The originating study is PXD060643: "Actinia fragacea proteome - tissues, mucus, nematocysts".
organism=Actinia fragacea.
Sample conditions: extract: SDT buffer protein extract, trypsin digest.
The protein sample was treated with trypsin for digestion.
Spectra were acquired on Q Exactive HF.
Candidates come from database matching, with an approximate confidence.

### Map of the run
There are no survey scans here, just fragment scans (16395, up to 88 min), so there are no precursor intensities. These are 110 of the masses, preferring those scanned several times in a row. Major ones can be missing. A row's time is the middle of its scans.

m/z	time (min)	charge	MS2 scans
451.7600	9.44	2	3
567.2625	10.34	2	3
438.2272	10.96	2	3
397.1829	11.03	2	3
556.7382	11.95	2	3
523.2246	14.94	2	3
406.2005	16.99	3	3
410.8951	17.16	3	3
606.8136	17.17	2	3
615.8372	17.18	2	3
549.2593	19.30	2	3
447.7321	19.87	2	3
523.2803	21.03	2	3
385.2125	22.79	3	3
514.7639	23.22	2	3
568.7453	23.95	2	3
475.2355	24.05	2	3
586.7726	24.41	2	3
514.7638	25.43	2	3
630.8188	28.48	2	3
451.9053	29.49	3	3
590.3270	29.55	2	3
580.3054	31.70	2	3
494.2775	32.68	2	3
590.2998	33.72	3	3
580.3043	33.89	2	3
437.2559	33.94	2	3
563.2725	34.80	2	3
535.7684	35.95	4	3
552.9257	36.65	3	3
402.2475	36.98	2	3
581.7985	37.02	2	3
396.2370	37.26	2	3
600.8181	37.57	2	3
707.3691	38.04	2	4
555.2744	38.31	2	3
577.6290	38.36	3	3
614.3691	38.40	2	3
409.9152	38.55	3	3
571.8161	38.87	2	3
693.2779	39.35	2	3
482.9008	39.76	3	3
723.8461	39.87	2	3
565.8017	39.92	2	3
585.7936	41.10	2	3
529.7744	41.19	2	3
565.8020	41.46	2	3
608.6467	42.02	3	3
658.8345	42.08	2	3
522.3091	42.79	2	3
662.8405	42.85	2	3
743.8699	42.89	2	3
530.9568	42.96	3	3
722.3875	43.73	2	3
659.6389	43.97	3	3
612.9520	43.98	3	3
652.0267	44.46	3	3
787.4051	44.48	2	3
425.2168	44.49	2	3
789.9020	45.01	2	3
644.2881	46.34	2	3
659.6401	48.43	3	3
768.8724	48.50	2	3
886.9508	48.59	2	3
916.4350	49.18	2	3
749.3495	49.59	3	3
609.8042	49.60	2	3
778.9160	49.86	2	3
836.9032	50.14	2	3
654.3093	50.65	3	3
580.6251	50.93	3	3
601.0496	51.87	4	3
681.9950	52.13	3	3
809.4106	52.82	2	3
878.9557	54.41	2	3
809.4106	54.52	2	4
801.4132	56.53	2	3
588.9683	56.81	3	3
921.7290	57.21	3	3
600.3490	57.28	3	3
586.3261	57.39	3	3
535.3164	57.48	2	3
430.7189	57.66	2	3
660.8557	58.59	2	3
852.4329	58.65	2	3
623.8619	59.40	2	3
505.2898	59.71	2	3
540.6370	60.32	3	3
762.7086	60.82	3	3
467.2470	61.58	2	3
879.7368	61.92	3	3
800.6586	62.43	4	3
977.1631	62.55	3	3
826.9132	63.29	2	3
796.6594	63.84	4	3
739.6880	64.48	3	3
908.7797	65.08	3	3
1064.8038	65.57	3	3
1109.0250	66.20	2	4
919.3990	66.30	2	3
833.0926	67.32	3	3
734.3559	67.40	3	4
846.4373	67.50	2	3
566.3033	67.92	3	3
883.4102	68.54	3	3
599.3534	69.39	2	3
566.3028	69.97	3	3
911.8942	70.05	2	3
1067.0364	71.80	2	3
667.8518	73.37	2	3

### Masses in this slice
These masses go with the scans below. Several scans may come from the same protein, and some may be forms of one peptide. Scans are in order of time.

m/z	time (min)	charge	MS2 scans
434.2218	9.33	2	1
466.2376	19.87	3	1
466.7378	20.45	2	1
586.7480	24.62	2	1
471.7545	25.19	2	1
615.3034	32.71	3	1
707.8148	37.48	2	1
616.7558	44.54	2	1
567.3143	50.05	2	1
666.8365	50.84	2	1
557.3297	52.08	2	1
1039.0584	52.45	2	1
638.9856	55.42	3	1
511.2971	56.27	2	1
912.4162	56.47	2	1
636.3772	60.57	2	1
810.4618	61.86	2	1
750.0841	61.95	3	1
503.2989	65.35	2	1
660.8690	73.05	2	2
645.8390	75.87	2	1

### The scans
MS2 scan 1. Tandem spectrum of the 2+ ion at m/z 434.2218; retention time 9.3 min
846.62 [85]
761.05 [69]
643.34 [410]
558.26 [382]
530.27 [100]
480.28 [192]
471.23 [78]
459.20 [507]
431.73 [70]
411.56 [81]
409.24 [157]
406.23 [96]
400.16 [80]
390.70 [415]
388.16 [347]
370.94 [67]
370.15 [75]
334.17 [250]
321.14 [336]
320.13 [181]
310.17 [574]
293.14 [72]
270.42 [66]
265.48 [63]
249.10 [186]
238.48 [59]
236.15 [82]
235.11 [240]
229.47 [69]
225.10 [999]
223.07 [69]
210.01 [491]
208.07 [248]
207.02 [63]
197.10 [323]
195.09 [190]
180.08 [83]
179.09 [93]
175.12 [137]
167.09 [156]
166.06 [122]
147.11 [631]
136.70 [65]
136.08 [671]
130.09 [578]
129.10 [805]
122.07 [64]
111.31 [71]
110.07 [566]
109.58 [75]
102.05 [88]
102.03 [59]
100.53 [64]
Candidates: {"SHYAVYK": "99%"}
Protein: Neutral and basic amino acid transport protein rBAT-like (LOC116304662, A0A6P8ITS1, Actinia tenebrosa)
Assignments: b2 = 225.10; y1-H2O = 129.10; imm(Y) = 136.08; y1 = 147.11; y1-NH3 = 130.09; y2 = 310.17; imm(H) = 110.07; b4 = 459.20; y6++ = 390.70; y5 = 643.34; b5 = 558.26; b3 = 388.16; a2 = 197.10; internal-YAV = 334.17; internal-YA = 235.11; y4 = 480.28; y3 = 409.24; a5 = 530.27; internal-HYAV = 471.23; b3-H2O = 370.15; y2-NH3 = 293.14

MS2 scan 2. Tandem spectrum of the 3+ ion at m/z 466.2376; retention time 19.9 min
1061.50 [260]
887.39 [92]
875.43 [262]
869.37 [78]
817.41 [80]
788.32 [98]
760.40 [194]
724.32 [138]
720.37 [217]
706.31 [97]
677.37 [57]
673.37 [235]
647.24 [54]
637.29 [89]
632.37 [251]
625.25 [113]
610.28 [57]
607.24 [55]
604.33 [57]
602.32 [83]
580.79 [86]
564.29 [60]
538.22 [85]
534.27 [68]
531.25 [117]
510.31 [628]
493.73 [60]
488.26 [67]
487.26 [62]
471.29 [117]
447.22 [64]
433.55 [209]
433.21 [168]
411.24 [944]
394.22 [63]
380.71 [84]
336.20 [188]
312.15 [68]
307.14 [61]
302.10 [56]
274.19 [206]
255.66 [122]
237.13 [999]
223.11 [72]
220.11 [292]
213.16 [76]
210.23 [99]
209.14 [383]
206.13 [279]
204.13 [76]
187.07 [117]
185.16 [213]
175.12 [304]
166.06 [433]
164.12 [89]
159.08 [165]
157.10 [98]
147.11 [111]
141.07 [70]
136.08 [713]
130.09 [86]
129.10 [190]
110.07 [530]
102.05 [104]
Candidates: {"VHVGEDSYVHVR": "99%"}
Protein: Cystatin-B-like (LOC116289937, A0A6P8HAV4, Actinia tenebrosa)
Assignments: b2 = 237.13; y3 = 411.24; imm(Y) = 136.08; y4 = 510.31; imm(H) = 110.07; a2 = 209.14; y1 = 175.12; y3++ = 206.13; y7 = 875.43; y9 = 1061.50; y5 = 673.37; y11+++ iso1 = 433.55; y2 = 274.19; y6 = 760.40; internal-VG-CO = 129.10; b3 = 336.20; y11+++ = 433.21; internal-GE-CO = 159.08; b7 = 724.32; y4++ = 255.66; internal-GE = 187.07; y9++ = 531.25; imm(E) = 102.05; internal-VG = 157.10; b7-H2O = 706.31; b8 = 887.39; b6 = 637.29; y10++ = 580.79; y6++ = 380.71; b8-H2O = 869.37; y3-NH3 = 394.22; b9++ = 493.73; internal-GED = 302.10

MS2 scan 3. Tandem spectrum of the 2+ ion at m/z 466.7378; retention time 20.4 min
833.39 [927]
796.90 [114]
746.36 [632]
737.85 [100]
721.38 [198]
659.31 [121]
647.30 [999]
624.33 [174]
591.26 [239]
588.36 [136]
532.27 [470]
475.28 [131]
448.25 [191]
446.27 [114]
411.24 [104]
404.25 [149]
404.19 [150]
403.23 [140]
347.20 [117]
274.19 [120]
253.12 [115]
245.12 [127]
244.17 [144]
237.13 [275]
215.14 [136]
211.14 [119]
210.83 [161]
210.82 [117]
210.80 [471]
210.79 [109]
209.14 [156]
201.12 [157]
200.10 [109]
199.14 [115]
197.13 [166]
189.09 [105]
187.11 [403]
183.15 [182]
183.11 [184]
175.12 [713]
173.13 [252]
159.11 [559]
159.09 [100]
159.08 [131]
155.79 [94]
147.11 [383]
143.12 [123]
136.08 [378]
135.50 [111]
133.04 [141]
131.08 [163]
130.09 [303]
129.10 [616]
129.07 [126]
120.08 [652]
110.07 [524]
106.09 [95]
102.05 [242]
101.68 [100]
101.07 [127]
Candidates: {"VSVDEVER": "99%"}
Protein: Uncharacterized protein LOC116297105 (LOC116297105, A0A6P8I0S2, Actinia tenebrosa)
Assignments: y5 = 647.30; y7 = 833.39; y1 = 175.12; y6 = 746.36; a2 = 159.11; y4 = 532.27; b2 = 187.11; imm(E) = 102.05; y3 = 403.23

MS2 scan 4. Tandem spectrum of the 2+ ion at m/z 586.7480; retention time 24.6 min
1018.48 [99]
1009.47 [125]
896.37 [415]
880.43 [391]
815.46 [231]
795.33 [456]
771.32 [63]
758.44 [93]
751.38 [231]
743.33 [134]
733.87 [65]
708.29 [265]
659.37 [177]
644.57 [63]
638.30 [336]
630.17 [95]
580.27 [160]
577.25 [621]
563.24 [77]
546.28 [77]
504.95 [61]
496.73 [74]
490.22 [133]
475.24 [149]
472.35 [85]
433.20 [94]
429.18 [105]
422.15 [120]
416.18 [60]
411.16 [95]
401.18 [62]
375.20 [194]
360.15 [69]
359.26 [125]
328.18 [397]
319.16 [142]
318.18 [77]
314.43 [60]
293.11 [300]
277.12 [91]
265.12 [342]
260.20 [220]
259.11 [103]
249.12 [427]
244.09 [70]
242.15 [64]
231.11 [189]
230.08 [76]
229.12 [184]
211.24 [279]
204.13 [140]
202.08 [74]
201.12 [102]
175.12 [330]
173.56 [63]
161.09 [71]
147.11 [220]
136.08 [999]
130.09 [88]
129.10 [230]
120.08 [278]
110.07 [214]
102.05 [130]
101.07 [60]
Candidates: {"EFTSMSDAER": "99%"}
Protein: Uncharacterized protein LOC116297105 (LOC116297105, A0A6P8I0S2, Actinia tenebrosa)
Assignments: y5 = 577.25; y7 = 795.33; a2 = 249.12; y8 = 896.37; y1 = 175.12; imm(F) = 120.08; y6 = 708.29; y3 = 375.20; y4 = 490.22; a1 = 102.05; b2-H2O = 259.11; b2 = 277.12; b3-H2O = 360.15

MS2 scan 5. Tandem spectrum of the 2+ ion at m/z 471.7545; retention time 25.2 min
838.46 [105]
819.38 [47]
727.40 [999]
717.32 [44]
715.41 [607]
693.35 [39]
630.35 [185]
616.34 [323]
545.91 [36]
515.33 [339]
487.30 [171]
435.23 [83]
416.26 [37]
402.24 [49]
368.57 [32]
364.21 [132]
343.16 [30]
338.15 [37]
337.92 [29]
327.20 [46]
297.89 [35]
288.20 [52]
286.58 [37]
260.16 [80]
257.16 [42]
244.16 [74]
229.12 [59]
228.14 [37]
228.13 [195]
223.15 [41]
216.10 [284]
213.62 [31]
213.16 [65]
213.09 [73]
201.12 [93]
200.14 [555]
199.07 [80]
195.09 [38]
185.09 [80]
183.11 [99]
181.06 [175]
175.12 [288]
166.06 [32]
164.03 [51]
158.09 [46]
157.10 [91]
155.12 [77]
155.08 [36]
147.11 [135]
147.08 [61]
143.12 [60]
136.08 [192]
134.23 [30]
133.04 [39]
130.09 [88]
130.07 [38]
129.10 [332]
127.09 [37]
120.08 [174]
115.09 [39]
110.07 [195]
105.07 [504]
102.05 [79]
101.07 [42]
Candidates: {"SQPDLNLR": "99%"}
Protein: Neutral and basic amino acid transport protein rBAT-like (LOC116304662, A0A6P8ITS1, Actinia tenebrosa)
Assignments: y6 = 727.40; y4 = 515.33; y1 = 175.12; b2 = 216.10; y5 = 630.35; y6++ = 364.21; b2-NH3 = 199.07; y2 = 288.20; y3 = 402.24; y1-NH3 = 158.09; imm(Q) = 101.07; internal-DLN = 343.16

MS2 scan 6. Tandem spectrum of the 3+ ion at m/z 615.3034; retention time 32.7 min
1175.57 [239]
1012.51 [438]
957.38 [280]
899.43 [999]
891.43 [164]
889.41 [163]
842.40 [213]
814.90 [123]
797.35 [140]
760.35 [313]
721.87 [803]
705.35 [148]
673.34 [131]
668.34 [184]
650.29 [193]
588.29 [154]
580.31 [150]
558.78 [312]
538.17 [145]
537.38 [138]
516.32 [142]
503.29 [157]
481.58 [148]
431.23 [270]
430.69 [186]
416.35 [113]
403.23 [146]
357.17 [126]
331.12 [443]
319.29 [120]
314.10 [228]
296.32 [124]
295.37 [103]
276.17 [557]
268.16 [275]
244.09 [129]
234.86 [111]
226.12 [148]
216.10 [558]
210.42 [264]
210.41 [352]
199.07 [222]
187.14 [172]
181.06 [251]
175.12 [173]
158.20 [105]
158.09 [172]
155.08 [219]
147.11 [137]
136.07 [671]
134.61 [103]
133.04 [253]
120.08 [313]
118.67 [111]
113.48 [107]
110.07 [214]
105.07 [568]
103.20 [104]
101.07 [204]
Candidates: {"SQDAPGLYIGHSDVTQR": "99%"}
Protein: NACHT domain- and WD repeat-containing protein 1-like isoform X1 (LOC116288205, A0A6P8H377, Actinia tenebrosa)
Assignments: y8 = 899.43; y13++ = 721.87; imm(Y) = 136.07; b2 = 216.10; b3 = 331.12; y9 = 1012.51; internal-PGL = 268.16; internal-PGLY = 431.23; y10 = 1175.57; b3-NH3 = 314.10; b2-NH3 = 199.07; internal-PG = 155.08; imm(H) = 110.07; y7 = 842.40; imm(Q) = 101.07; y1 = 175.12; y1-NH3 = 158.09; y4 = 503.29; y10++ = 588.29; y6 = 705.35; internal-APG = 226.12; y12++ = 673.34; internal-QD = 244.09; y15++ = 814.90

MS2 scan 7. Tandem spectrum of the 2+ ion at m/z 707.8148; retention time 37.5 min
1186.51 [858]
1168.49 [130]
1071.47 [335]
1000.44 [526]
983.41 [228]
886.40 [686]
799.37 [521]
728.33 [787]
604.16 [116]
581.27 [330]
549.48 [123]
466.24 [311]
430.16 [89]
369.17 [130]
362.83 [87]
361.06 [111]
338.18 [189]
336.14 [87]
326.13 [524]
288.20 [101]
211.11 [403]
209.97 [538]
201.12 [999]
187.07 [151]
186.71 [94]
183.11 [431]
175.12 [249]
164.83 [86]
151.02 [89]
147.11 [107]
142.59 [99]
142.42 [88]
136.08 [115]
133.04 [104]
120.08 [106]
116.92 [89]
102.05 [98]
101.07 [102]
Candidates: {"EVDANSAFDQYR": "99%"}
Protein: F-actin-capping protein subunit beta (LOC116303685, A0A6P8IPY4, Actinia tenebrosa)
Assignments: a2 = 201.12; y10 = 1186.51; y5 = 728.33; y7 = 886.40; y8 = 1000.44; b3-H2O = 326.13; y6 = 799.37; b2-H2O = 211.11; y9 = 1071.47; y4 = 581.27; y3 = 466.24; y1 = 175.12; y8-NH3 = 983.41; y2 = 338.18; internal-DA = 187.07; y10-H2O = 1168.49; imm(Y) = 136.08; imm(F) = 120.08; imm(Q) = 101.07; a1 = 102.05

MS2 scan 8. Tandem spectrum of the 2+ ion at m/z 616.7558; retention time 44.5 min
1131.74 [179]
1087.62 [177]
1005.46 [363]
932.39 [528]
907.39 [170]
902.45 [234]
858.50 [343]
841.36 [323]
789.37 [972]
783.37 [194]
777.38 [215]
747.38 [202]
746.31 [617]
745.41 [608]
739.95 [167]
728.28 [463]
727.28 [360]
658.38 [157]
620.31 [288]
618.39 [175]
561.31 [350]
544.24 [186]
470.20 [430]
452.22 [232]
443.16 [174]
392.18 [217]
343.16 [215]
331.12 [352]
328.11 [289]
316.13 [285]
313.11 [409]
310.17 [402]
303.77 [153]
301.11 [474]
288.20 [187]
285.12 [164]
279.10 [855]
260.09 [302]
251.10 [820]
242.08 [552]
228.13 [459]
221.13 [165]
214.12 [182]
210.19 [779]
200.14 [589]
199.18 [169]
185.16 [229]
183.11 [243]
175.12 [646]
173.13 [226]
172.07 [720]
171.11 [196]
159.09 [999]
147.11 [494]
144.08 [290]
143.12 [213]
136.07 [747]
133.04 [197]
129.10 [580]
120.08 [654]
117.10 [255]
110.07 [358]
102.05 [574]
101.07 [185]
Candidates: {"NGEWEFC(cam)YK": "99%"}
Protein: ADP-ribosylhydrolase ARH1 (LOC116298878, A0A6P8I7S4, Actinia tenebrosa)
Assignments: imm(W) = 159.09; imm(Y) = 136.07; b2 = 172.07; imm(F) = 120.08; y5 = 746.31; y1-H2O = 129.10; imm(E) = 102.05; y6 = 932.39; y1 = 147.11; b3 = 301.11; y3 = 470.20; y2 = 310.17; a2 = 144.08; imm(C(cam)) = 133.04

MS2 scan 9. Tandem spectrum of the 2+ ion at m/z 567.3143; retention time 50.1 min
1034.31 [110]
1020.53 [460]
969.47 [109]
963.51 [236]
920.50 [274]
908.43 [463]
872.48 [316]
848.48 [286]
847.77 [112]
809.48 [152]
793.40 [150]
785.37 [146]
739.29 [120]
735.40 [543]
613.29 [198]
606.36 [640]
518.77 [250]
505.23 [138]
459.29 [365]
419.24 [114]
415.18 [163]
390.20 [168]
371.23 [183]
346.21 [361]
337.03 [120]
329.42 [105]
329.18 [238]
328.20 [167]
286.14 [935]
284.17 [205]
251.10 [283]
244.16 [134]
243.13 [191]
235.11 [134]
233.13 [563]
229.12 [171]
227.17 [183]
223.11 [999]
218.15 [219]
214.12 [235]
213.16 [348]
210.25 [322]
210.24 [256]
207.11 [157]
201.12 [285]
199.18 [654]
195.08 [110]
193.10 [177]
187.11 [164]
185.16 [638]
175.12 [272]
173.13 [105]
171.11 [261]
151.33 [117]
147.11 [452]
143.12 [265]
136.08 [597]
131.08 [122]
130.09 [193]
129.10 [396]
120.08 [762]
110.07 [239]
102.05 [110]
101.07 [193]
Candidates: {"LGDLEFIQAK": "99%"}
Protein: NACHT domain- and WD repeat-containing protein 1-like isoform X1 (LOC116288205, A0A6P8H377, Actinia tenebrosa)
Assignments: b3 = 286.14; imm(F) = 120.08; y5 = 606.36; y6 = 735.40; y9 = 1020.53; y1 = 147.11; y1-H2O = 129.10; y4 = 459.29; y3 = 346.21; y7 = 848.48; y2-NH3 = 201.12; a2 = 143.12; b2 = 171.11; y3-NH3 = 329.18; y8 = 963.51; y2 = 218.15; y1-NH3 = 130.09; imm(Q) = 101.07; internal-LEF = 390.20; y3-H2O = 328.20; internal-GDLE = 415.18; internal-DLEF = 505.23; imm(E) = 102.05

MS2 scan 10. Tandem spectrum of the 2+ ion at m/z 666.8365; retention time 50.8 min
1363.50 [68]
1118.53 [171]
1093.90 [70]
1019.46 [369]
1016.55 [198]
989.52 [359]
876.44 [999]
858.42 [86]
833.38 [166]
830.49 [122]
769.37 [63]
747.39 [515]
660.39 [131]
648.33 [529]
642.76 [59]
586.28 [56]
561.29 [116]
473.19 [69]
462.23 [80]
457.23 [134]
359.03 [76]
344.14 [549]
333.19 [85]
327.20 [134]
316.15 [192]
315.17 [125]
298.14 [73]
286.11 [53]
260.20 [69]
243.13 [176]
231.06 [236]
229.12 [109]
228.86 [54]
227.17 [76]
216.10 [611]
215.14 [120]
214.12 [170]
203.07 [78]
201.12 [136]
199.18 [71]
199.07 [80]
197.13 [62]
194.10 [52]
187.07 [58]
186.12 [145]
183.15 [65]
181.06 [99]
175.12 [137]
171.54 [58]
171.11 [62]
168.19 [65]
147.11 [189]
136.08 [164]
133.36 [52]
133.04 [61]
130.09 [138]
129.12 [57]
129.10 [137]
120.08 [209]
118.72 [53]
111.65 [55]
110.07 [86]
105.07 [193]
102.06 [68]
Candidates: {"DDLIEVSVESAR": "99%"}
Protein: ADP-ribosylhydrolase ARH1 (LOC116298878, A0A6P8I7S4, Actinia tenebrosa)
Assignments: y8 = 876.44; b3 = 344.14; y6 = 648.33; y7 = 747.39; y9 = 989.52; b2 = 231.06; a3 = 316.15; internal-IE = 243.13; y1 = 175.12; internal-DL-CO = 201.12; b4 = 457.23; internal-IE-CO = 215.14; y5 = 561.29; internal-DL = 229.12; y8-H2O = 858.42; y3 = 333.19; y4 = 462.23; a2 = 203.07; internal-LI = 227.17; internal-LI-CO = 199.18; imm(E) = 102.06

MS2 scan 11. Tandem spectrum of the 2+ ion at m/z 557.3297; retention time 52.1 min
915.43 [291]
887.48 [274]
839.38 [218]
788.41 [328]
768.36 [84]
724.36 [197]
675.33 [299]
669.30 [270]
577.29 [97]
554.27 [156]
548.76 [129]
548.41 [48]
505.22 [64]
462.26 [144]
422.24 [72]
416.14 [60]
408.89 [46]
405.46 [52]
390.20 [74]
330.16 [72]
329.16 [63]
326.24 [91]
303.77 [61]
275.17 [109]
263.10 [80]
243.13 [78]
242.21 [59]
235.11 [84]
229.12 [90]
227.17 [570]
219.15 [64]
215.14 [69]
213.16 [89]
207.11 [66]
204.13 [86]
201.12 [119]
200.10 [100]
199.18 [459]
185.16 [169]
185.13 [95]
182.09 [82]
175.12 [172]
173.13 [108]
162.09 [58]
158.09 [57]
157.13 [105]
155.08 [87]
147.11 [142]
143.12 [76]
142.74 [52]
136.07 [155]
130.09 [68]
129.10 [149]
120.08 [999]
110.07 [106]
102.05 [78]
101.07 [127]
Candidates: {"ILVLGLDDAGK": "99%"}
Protein: ADP-ribosylation factor-like protein 3 (LOC116303450, A0A6P8IR22, Actinia tenebrosa)
Assignments: b2 = 227.17; a2 = 199.18; y8 = 788.41; y7 = 675.33; y9 = 887.48; y1-H2O = 129.10; y1 = 147.11; y3 = 275.17; b3 = 326.24; y2 = 204.13; y4 = 390.20; y1-NH3 = 130.09; y5 = 505.22; y7-H2O++ = 329.16

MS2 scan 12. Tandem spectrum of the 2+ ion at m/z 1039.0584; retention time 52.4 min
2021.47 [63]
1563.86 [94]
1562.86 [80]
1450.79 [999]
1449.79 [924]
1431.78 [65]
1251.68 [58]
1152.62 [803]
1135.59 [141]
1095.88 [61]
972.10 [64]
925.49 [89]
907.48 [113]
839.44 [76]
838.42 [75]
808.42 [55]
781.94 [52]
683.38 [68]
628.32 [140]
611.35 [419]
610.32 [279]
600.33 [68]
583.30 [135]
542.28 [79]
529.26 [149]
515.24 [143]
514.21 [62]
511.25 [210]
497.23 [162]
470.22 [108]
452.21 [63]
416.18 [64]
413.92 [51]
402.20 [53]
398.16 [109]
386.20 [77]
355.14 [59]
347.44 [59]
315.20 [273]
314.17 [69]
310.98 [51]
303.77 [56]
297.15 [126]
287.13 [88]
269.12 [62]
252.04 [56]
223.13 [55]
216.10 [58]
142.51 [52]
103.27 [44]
Candidates: {"VGGTAELPTVPTTELPAQPAK": "90%"}
Protein: Charged multivesicular body protein 4b-like (LOC116300389, A0A6P8IEC3, Actinia tenebrosa)
Assignments: y14 iso1 = 1450.79; y14 = 1449.79; y11 = 1152.62; y6 = 611.35; b7-H2O = 610.32; y3 = 315.20; b6-H2O = 497.23; b6 = 515.24; y11-NH3 = 1135.59; b7 = 628.32; b4-H2O = 297.15; b10-H2O = 907.48; y15 iso1 = 1563.86; b10 = 925.49; internal-GGTA = 287.13; y15 = 1562.86; internal-PTTEL = 542.28; b5 = 386.20; internal-AEL = 314.17; a7 = 600.33; y14-H2O = 1431.78; internal-GGT = 216.10; y12 = 1251.68; b9-H2O = 808.42; y15++ = 781.94

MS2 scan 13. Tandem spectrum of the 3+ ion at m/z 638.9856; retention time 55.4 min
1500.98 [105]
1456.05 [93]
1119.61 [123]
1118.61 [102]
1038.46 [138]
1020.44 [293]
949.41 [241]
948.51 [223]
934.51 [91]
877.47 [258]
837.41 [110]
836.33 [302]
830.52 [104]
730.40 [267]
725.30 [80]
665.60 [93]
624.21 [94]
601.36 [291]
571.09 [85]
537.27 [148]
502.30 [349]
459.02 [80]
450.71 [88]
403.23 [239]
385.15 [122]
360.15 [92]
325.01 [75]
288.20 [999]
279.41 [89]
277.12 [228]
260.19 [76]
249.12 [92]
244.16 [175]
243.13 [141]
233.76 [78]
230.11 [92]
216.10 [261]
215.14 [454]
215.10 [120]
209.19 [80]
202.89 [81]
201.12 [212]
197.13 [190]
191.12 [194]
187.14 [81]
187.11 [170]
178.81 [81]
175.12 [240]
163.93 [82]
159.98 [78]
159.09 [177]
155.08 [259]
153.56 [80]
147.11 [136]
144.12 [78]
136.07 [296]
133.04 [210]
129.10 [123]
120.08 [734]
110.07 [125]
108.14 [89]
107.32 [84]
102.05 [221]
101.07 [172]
Candidates: {"ELC(cam)QEHGIAFEVVDLR": "99%"}
Protein: NACHT domain- and WD repeat-containing protein 1-like isoform X1 (LOC116288205, A0A6P8H377, Actinia tenebrosa)
Assignments: y2 = 288.20; imm(F) = 120.08; a2 = 215.14; y4 = 502.30; b7-H2O = 836.33; b9-H2O = 1020.44; y5 = 601.36; y6 = 730.40; y7 = 877.47; b8-H2O = 949.41; y1 = 175.12; y3 = 403.23; internal-FE = 277.12; y8 = 948.51; a1 = 102.05; imm(C(cam)) = 133.04; imm(Q) = 101.07; internal-VD-CO = 187.11; b2 = 243.13; b9 = 1038.46; imm(H) = 110.07; y10 iso1 = 1119.61; b3-H2O = 385.15; internal-VD = 215.10; y10 = 1118.61; internal-FE-CO = 249.12

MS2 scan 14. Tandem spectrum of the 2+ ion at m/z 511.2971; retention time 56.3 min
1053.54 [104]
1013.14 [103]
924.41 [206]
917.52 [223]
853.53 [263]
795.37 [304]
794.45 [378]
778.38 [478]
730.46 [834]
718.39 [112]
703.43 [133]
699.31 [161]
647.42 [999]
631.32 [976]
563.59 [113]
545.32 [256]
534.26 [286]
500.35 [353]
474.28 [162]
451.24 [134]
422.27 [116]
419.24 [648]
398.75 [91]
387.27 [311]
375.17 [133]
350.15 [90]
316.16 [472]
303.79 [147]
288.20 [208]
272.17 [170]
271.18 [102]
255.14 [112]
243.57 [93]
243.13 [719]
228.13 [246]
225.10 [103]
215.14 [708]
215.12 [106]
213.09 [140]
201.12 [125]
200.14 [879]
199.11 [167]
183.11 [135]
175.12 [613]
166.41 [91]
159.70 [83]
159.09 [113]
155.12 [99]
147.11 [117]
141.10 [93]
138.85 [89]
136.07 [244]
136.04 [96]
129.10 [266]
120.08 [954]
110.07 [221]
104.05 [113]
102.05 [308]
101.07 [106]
Candidates: {"NLM(ox)FIVLR": "99%"}
Protein: Asparagine--tRNA ligase, cytoplasmic (LOC116293898, A0A6P8HQ84, Actinia tenebrosa)
Assignments: y5 = 647.42; imm(F) = 120.08; a2 = 200.14; y6-CH4SO = 730.46; y1 = 175.12; y6 = 794.45; y4 = 500.35; y3 = 387.27; b2 = 228.13; y2 = 288.20; b3 = 375.17; imm(M) = 104.05; y2-NH3 = 271.18

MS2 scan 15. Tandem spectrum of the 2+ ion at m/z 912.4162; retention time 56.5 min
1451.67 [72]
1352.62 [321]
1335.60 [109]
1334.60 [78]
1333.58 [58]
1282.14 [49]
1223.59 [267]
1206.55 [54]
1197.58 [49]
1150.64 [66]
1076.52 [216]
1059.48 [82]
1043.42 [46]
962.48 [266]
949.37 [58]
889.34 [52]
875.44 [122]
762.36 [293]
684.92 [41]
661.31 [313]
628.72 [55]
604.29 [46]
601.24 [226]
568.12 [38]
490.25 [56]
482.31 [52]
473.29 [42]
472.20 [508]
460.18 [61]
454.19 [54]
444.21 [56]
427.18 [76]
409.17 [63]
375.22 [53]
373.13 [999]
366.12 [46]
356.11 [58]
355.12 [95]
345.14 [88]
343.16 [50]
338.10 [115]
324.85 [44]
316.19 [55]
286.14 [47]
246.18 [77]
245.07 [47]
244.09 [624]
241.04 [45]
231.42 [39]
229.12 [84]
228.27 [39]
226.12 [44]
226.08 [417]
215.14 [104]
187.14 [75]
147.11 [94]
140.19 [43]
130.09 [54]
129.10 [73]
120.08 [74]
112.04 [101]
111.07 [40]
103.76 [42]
Candidates: {"(ac)-SNEVEFNSLTGNDEVK": "99%"}
Protein: Neutral and basic amino acid transport protein rBAT-like (LOC116304662, A0A6P8ITS1, Actinia tenebrosa)
Assignments: b3 = 373.13; b2 = 244.09; b4 = 472.20; b2-H2O = 226.08; y12 = 1352.62; y6 = 661.31; y7 = 762.36; y11 = 1223.59; y9 = 962.48; b5 = 601.24; y10 = 1076.52; y8 = 875.44; y12-NH3 = 1335.60; internal-LT = 215.14; b3-H2O = 355.12; y1 = 147.11; a3 = 345.14; internal-EV = 229.12; y10-NH3 = 1059.48; y2 = 246.18; internal-LT-CO = 187.14; imm(F) = 120.08; y1-H2O = 129.10; b3-NH3 = 356.11; y4 = 490.25; a4 = 444.21; y11-NH3 = 1206.55; y1-NH3 = 130.09; b4-H2O = 454.19; y3 = 375.22; internal-NEV = 343.16; internal-DE = 245.07; y5 = 604.29

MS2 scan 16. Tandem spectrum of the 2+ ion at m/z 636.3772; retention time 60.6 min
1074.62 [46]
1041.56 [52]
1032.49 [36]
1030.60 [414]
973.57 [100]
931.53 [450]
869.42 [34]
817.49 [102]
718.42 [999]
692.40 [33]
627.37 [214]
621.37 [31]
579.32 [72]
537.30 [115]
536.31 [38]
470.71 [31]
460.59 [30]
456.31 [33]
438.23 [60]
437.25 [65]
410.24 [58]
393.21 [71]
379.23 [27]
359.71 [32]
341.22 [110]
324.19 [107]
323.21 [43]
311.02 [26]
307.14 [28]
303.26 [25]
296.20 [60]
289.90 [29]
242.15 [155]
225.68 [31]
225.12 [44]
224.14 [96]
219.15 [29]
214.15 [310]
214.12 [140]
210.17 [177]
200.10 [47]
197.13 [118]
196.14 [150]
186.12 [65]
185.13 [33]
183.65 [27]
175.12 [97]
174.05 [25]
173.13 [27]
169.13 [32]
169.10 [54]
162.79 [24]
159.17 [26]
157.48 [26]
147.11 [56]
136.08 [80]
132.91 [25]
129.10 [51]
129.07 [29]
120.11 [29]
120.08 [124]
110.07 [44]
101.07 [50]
Candidates: {"QLVNVPSFIVR": "99%"}
Protein: Small ribosomal subunit protein uS4 (LOC116298880, A0A6P8I5V0, Actinia tenebrosa)
Assignments: y6 = 718.42; y8 = 931.53; y9 = 1030.60; a2 = 214.15; parent-H2O++ = 627.37; b2 = 242.15; internal-VN = 214.12; imm(F) = 120.08; internal-VP = 197.13; b5-NH3 = 537.30; b3 = 341.22; b3-NH3 = 324.19; y7 = 817.49; y1 = 175.12; b2-H2O = 224.14; internal-VN-CO = 186.12; b4-H2O = 437.25; b4-NH3 = 438.23; internal-VNVP = 410.24; a1 = 101.07; b2-NH3 = 225.12; b3-H2O = 323.21; b5-H2O = 536.31; internal-VP-CO = 169.13; y6++ = 359.71; y5 = 621.37

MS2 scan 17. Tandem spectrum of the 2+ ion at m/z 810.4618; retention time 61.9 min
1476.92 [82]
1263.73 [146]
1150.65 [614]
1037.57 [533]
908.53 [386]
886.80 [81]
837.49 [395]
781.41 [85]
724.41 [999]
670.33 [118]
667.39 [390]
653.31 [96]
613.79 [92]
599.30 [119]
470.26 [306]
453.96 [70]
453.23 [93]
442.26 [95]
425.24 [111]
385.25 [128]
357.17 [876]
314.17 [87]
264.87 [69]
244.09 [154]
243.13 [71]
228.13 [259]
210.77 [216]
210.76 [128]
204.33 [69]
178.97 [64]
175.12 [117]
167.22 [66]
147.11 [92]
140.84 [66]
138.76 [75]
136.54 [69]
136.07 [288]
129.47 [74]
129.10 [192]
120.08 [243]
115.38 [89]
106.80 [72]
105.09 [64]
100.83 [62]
Candidates: {"INEIIEAIGPANPLR": "99%"}
Protein: NACHT domain- and WD repeat-containing protein 1-like isoform X1 (LOC116288205, A0A6P8H377, Actinia tenebrosa)
Assignments: y7 = 724.41; b3 = 357.17; y11 = 1150.65; y10 = 1037.57; y8 = 837.49; y6 = 667.39; y9 = 908.53; b4 = 470.26; b2 = 228.13; internal-NE = 244.09; y12 = 1263.73; y3 = 385.25; y1 = 175.12; a4 = 442.26; b4-NH3 = 453.23; internal-IEA = 314.17; internal-EI = 243.13

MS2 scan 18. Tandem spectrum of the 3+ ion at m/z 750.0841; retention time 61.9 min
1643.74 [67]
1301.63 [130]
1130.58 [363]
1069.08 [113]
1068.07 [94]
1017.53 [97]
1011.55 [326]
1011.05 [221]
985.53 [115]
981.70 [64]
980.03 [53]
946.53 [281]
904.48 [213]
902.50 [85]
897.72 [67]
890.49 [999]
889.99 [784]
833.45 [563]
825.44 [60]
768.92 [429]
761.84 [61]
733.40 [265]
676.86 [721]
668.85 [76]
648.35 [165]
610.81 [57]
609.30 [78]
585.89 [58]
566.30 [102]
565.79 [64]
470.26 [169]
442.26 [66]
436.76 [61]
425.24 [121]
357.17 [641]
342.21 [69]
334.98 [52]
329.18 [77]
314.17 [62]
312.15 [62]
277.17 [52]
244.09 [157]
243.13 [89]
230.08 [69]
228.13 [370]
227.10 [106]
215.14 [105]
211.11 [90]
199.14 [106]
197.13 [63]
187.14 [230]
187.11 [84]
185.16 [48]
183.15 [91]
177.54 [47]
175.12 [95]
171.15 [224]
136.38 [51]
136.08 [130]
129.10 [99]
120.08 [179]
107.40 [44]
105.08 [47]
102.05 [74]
Relative to scan 17, the neutral mass is about 628.32 Da heavier. The peaks in common include that scan's b2, b3, b4 and y1.
Candidates: {"INEIIEAIGPANPLREEITR": "99%"}
Protein: NACHT domain- and WD repeat-containing protein 1-like isoform X1 (LOC116288205, A0A6P8H377, Actinia tenebrosa)
Assignments: y16++ iso1 = 890.49; y16++ = 889.99; y12++ = 676.86; b3 = 357.17; y15++ = 833.45; y14++ = 768.92; b2 = 228.13; y18++ iso1 = 1011.55; y17++ = 946.53; y13++ = 733.40; internal-IT-CO = 187.14; y18++ = 1011.05; b4 = 470.26; y11++ = 648.35; internal-NE = 244.09; internal-IT = 215.14; y1 = 175.12; y19++ = 1068.07; b2-NH3 = 211.11; internal-EI = 243.13; a3 = 329.18; imm(E) = 102.05; a4 = 442.26; internal-IT-H2O = 197.13; internal-IEA = 314.17

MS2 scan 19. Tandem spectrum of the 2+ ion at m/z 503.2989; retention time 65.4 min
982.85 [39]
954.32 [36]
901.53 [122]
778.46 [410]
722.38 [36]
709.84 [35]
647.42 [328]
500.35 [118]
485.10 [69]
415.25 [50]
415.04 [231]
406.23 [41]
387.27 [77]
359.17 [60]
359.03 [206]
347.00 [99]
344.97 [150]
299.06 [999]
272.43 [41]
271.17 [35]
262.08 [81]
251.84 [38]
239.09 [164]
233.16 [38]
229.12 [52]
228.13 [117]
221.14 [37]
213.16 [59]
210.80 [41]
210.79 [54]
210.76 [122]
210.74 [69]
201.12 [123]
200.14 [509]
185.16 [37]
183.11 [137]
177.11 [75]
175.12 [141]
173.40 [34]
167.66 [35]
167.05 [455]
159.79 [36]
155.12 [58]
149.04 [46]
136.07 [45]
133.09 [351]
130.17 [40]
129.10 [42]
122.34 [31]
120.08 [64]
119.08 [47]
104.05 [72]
Compared with scan 14, the neutral mass is about 16.00 Da lighter. Shared peaks include that scan's b2, y1, y3, y4 and y5. Shifted by that mass: that scan's b3 to 359.17, y6 to 778.46.
Candidates: {"NLMFIVLR": "99%"}
Protein: Asparagine--tRNA ligase, cytoplasmic (LOC116293898, A0A6P8HQ84, Actinia tenebrosa)
Assignments: a2 = 200.14; y6 = 778.46; y5 = 647.42; y1 = 175.12; y4 = 500.35; b2 = 228.13; y3 = 387.27; imm(M) = 104.05; imm(F) = 120.08; b3 = 359.17; y2-NH3 = 271.17

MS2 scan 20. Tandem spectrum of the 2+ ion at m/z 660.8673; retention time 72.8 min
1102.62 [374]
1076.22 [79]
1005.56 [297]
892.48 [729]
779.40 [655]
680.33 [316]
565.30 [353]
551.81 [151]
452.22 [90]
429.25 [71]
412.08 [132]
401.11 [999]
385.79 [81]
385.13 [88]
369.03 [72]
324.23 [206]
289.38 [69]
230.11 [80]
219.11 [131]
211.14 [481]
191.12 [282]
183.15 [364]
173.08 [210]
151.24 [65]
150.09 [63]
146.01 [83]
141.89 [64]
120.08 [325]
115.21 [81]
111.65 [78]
Candidates: {"AFPLLVDLYNR": "99%"}
Protein: Hematopoietic prostaglandin D synthase-like isoform X1 (LOC116306881, A0A6P8J0A8, Actinia tenebrosa)
Assignments: y7 = 892.48; y6 = 779.40; internal-PL = 211.14; y9 = 1102.62; internal-PL-CO = 183.15; y4 = 565.30; imm(F) = 120.08; y5 = 680.33; y8 = 1005.56; a2 = 191.12; internal-PLL = 324.23; y9++ = 551.81; b2 = 219.11; y3 = 452.22

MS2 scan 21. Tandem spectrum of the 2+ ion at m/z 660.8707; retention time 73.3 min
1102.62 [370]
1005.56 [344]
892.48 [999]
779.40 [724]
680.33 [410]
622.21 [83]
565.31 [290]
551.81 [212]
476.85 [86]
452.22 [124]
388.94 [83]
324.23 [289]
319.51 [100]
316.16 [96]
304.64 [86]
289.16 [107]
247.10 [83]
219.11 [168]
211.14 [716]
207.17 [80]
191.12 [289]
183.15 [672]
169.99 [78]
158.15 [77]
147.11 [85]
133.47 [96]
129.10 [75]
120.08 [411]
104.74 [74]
Same precursor as scan 20. The peaks in common include scan 20's y3, y4, y5, y6, y7, y8, y9 and y9++.
Candidates: {"AFPLLVDLYNR": "99%"}
Protein: Hematopoietic prostaglandin D synthase-like isoform X1 (LOC116306881, A0A6P8J0A8, Actinia tenebrosa)
Assignments: y7 = 892.48; y6 = 779.40; internal-PL = 211.14; internal-PL-CO = 183.15; imm(F) = 120.08; y5 = 680.33; y9 = 1102.62; y8 = 1005.56; y4 = 565.31; a2 = 191.12; internal-PLL = 324.23; y9++ = 551.81; b2 = 219.11; y3 = 452.22; y2 = 289.16; b3 = 316.16

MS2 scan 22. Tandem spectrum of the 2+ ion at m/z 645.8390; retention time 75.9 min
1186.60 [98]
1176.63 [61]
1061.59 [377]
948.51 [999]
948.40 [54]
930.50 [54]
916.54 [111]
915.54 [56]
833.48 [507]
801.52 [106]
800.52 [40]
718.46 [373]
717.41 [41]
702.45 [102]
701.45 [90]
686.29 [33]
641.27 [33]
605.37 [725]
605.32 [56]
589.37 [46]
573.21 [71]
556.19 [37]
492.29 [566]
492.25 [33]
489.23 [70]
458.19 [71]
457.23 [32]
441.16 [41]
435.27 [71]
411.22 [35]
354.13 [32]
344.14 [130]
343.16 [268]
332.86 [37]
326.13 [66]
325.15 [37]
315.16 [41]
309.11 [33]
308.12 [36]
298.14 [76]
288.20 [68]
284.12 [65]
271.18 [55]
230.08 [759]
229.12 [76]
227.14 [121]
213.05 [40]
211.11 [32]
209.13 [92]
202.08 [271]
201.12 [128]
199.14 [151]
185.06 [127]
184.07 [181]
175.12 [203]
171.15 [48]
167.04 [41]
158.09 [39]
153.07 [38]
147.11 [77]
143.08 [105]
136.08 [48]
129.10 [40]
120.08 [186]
Candidates: {"NDLDDILGFLR": "99%"}
Protein: NACHT domain- and WD repeat-containing protein 1-like isoform X1 (LOC116288205, A0A6P8H377, Actinia tenebrosa)
Assignments: y8 = 948.51; b2 = 230.08; y5 = 605.37; y4 = 492.29; y7 = 833.48; y9 = 1061.59; y6 = 718.46; a2 = 202.08; b3 = 343.16; y1 = 175.12; imm(F) = 120.08; internal-DLD = 344.14; internal-DL-CO = 201.12; internal-DL = 229.12; b5 = 573.21; y3 = 435.27; b4 = 458.19; y2 = 288.20; b3-NH3 = 326.13; y10 = 1176.63; y2-NH3 = 271.18; y8-H2O = 930.50; a3 = 315.16; b4-NH3 = 441.16; b2-NH3 = 213.05; y1-NH3 = 158.09; b5-NH3 = 556.19; b3-H2O = 325.15; b6 = 686.29; internal-LDDI = 457.23

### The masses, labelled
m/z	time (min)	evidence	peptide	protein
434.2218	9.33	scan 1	SHYAVYK	Neutral and basic amino acid transport protein rBAT-like (A0A6P8ITS1)
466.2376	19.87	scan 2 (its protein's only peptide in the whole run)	VHVGEDSYVHVR	Cystatin-B-like (A0A6P8HAV4) (rests on one peptide)
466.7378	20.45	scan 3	VSVDEVER	Uncharacterized protein LOC116297105 (A0A6P8I0S2)
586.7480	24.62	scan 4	EFTSMSDAER	Uncharacterized protein LOC116297105 (A0A6P8I0S2)
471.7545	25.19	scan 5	SQPDLNLR	Neutral and basic amino acid transport protein rBAT-like (A0A6P8ITS1)
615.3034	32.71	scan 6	SQDAPGLYIGHSDVTQR	NACHT domain- and WD repeat-containing protein 1-like isoform X1 (A0A6P8H377)
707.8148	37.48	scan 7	EVDANSAFDQYR	F-actin-capping protein subunit beta (A0A6P8IPY4)
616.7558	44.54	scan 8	NGEWEFC(cam)YK	ADP-ribosylhydrolase ARH1 (A0A6P8I7S4)
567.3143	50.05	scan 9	LGDLEFIQAK	NACHT domain- and WD repeat-containing protein 1-like isoform X1 (A0A6P8H377)
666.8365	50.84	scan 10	DDLIEVSVESAR	ADP-ribosylhydrolase ARH1 (A0A6P8I7S4)
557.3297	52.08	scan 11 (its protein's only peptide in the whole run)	ILVLGLDDAGK	ADP-ribosylation factor-like protein 3 (A0A6P8IR22) (rests on one peptide)
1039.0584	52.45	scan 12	VGGTAELPTVPTTELPAQPAK	Charged multivesicular body protein 4b-like (A0A6P8IEC3)
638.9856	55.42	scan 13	ELC(cam)QEHGIAFEVVDLR	NACHT domain- and WD repeat-containing protein 1-like isoform X1 (A0A6P8H377)
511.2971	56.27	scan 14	NLM(ox)FIVLR	Asparagine--tRNA ligase, cytoplasmic (A0A6P8HQ84)
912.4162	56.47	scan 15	(ac)-SNEVEFNSLTGNDEVK	Neutral and basic amino acid transport protein rBAT-like (A0A6P8ITS1)
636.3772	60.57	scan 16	QLVNVPSFIVR	Small ribosomal subunit protein uS4 (A0A6P8I5V0)
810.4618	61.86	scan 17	INEIIEAIGPANPLR	NACHT domain- and WD repeat-containing protein 1-like isoform X1 (A0A6P8H377)
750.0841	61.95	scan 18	INEIIEAIGPANPLREEITR	NACHT domain- and WD repeat-containing protein 1-like isoform X1 (A0A6P8H377)
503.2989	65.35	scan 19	NLMFIVLR	Asparagine--tRNA ligase, cytoplasmic (A0A6P8HQ84)
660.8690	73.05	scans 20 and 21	AFPLLVDLYNR	Hematopoietic prostaglandin D synthase-like isoform X1 (A0A6P8J0A8)
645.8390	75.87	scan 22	NDLDDILGFLR	NACHT domain- and WD repeat-containing protein 1-like isoform X1 (A0A6P8H377)

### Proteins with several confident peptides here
- Scans 1, 5 and 15: 3 peptides of Neutral and basic amino acid transport protein rBAT-like (LOC116304662, A0A6P8ITS1, Actinia tenebrosa). These scans cover residues 2-17, 227-234 and 468-474 of its 568 residues.
- Scans 3 and 4: 2 peptides of Uncharacterized protein LOC116297105 (LOC116297105, A0A6P8I0S2, Actinia tenebrosa). These scans cover residues 54-63 and 350-357 of its 400 residues.
- Scans 6, 9, 13, 17, 18 and 22: 6 peptides of NACHT domain- and WD repeat-containing protein 1-like isoform X1 (LOC116288205, A0A6P8H377, Actinia tenebrosa). These scans cover residues 18-34, 92-107, 355-374, 802-811 and 842-852 of its 1545 residues.
- Scans 8 and 10: 2 peptides of ADP-ribosylhydrolase ARH1 (LOC116298878, A0A6P8I7S4, Actinia tenebrosa). These scans cover residues 22-30 and 150-161 of its 353 residues.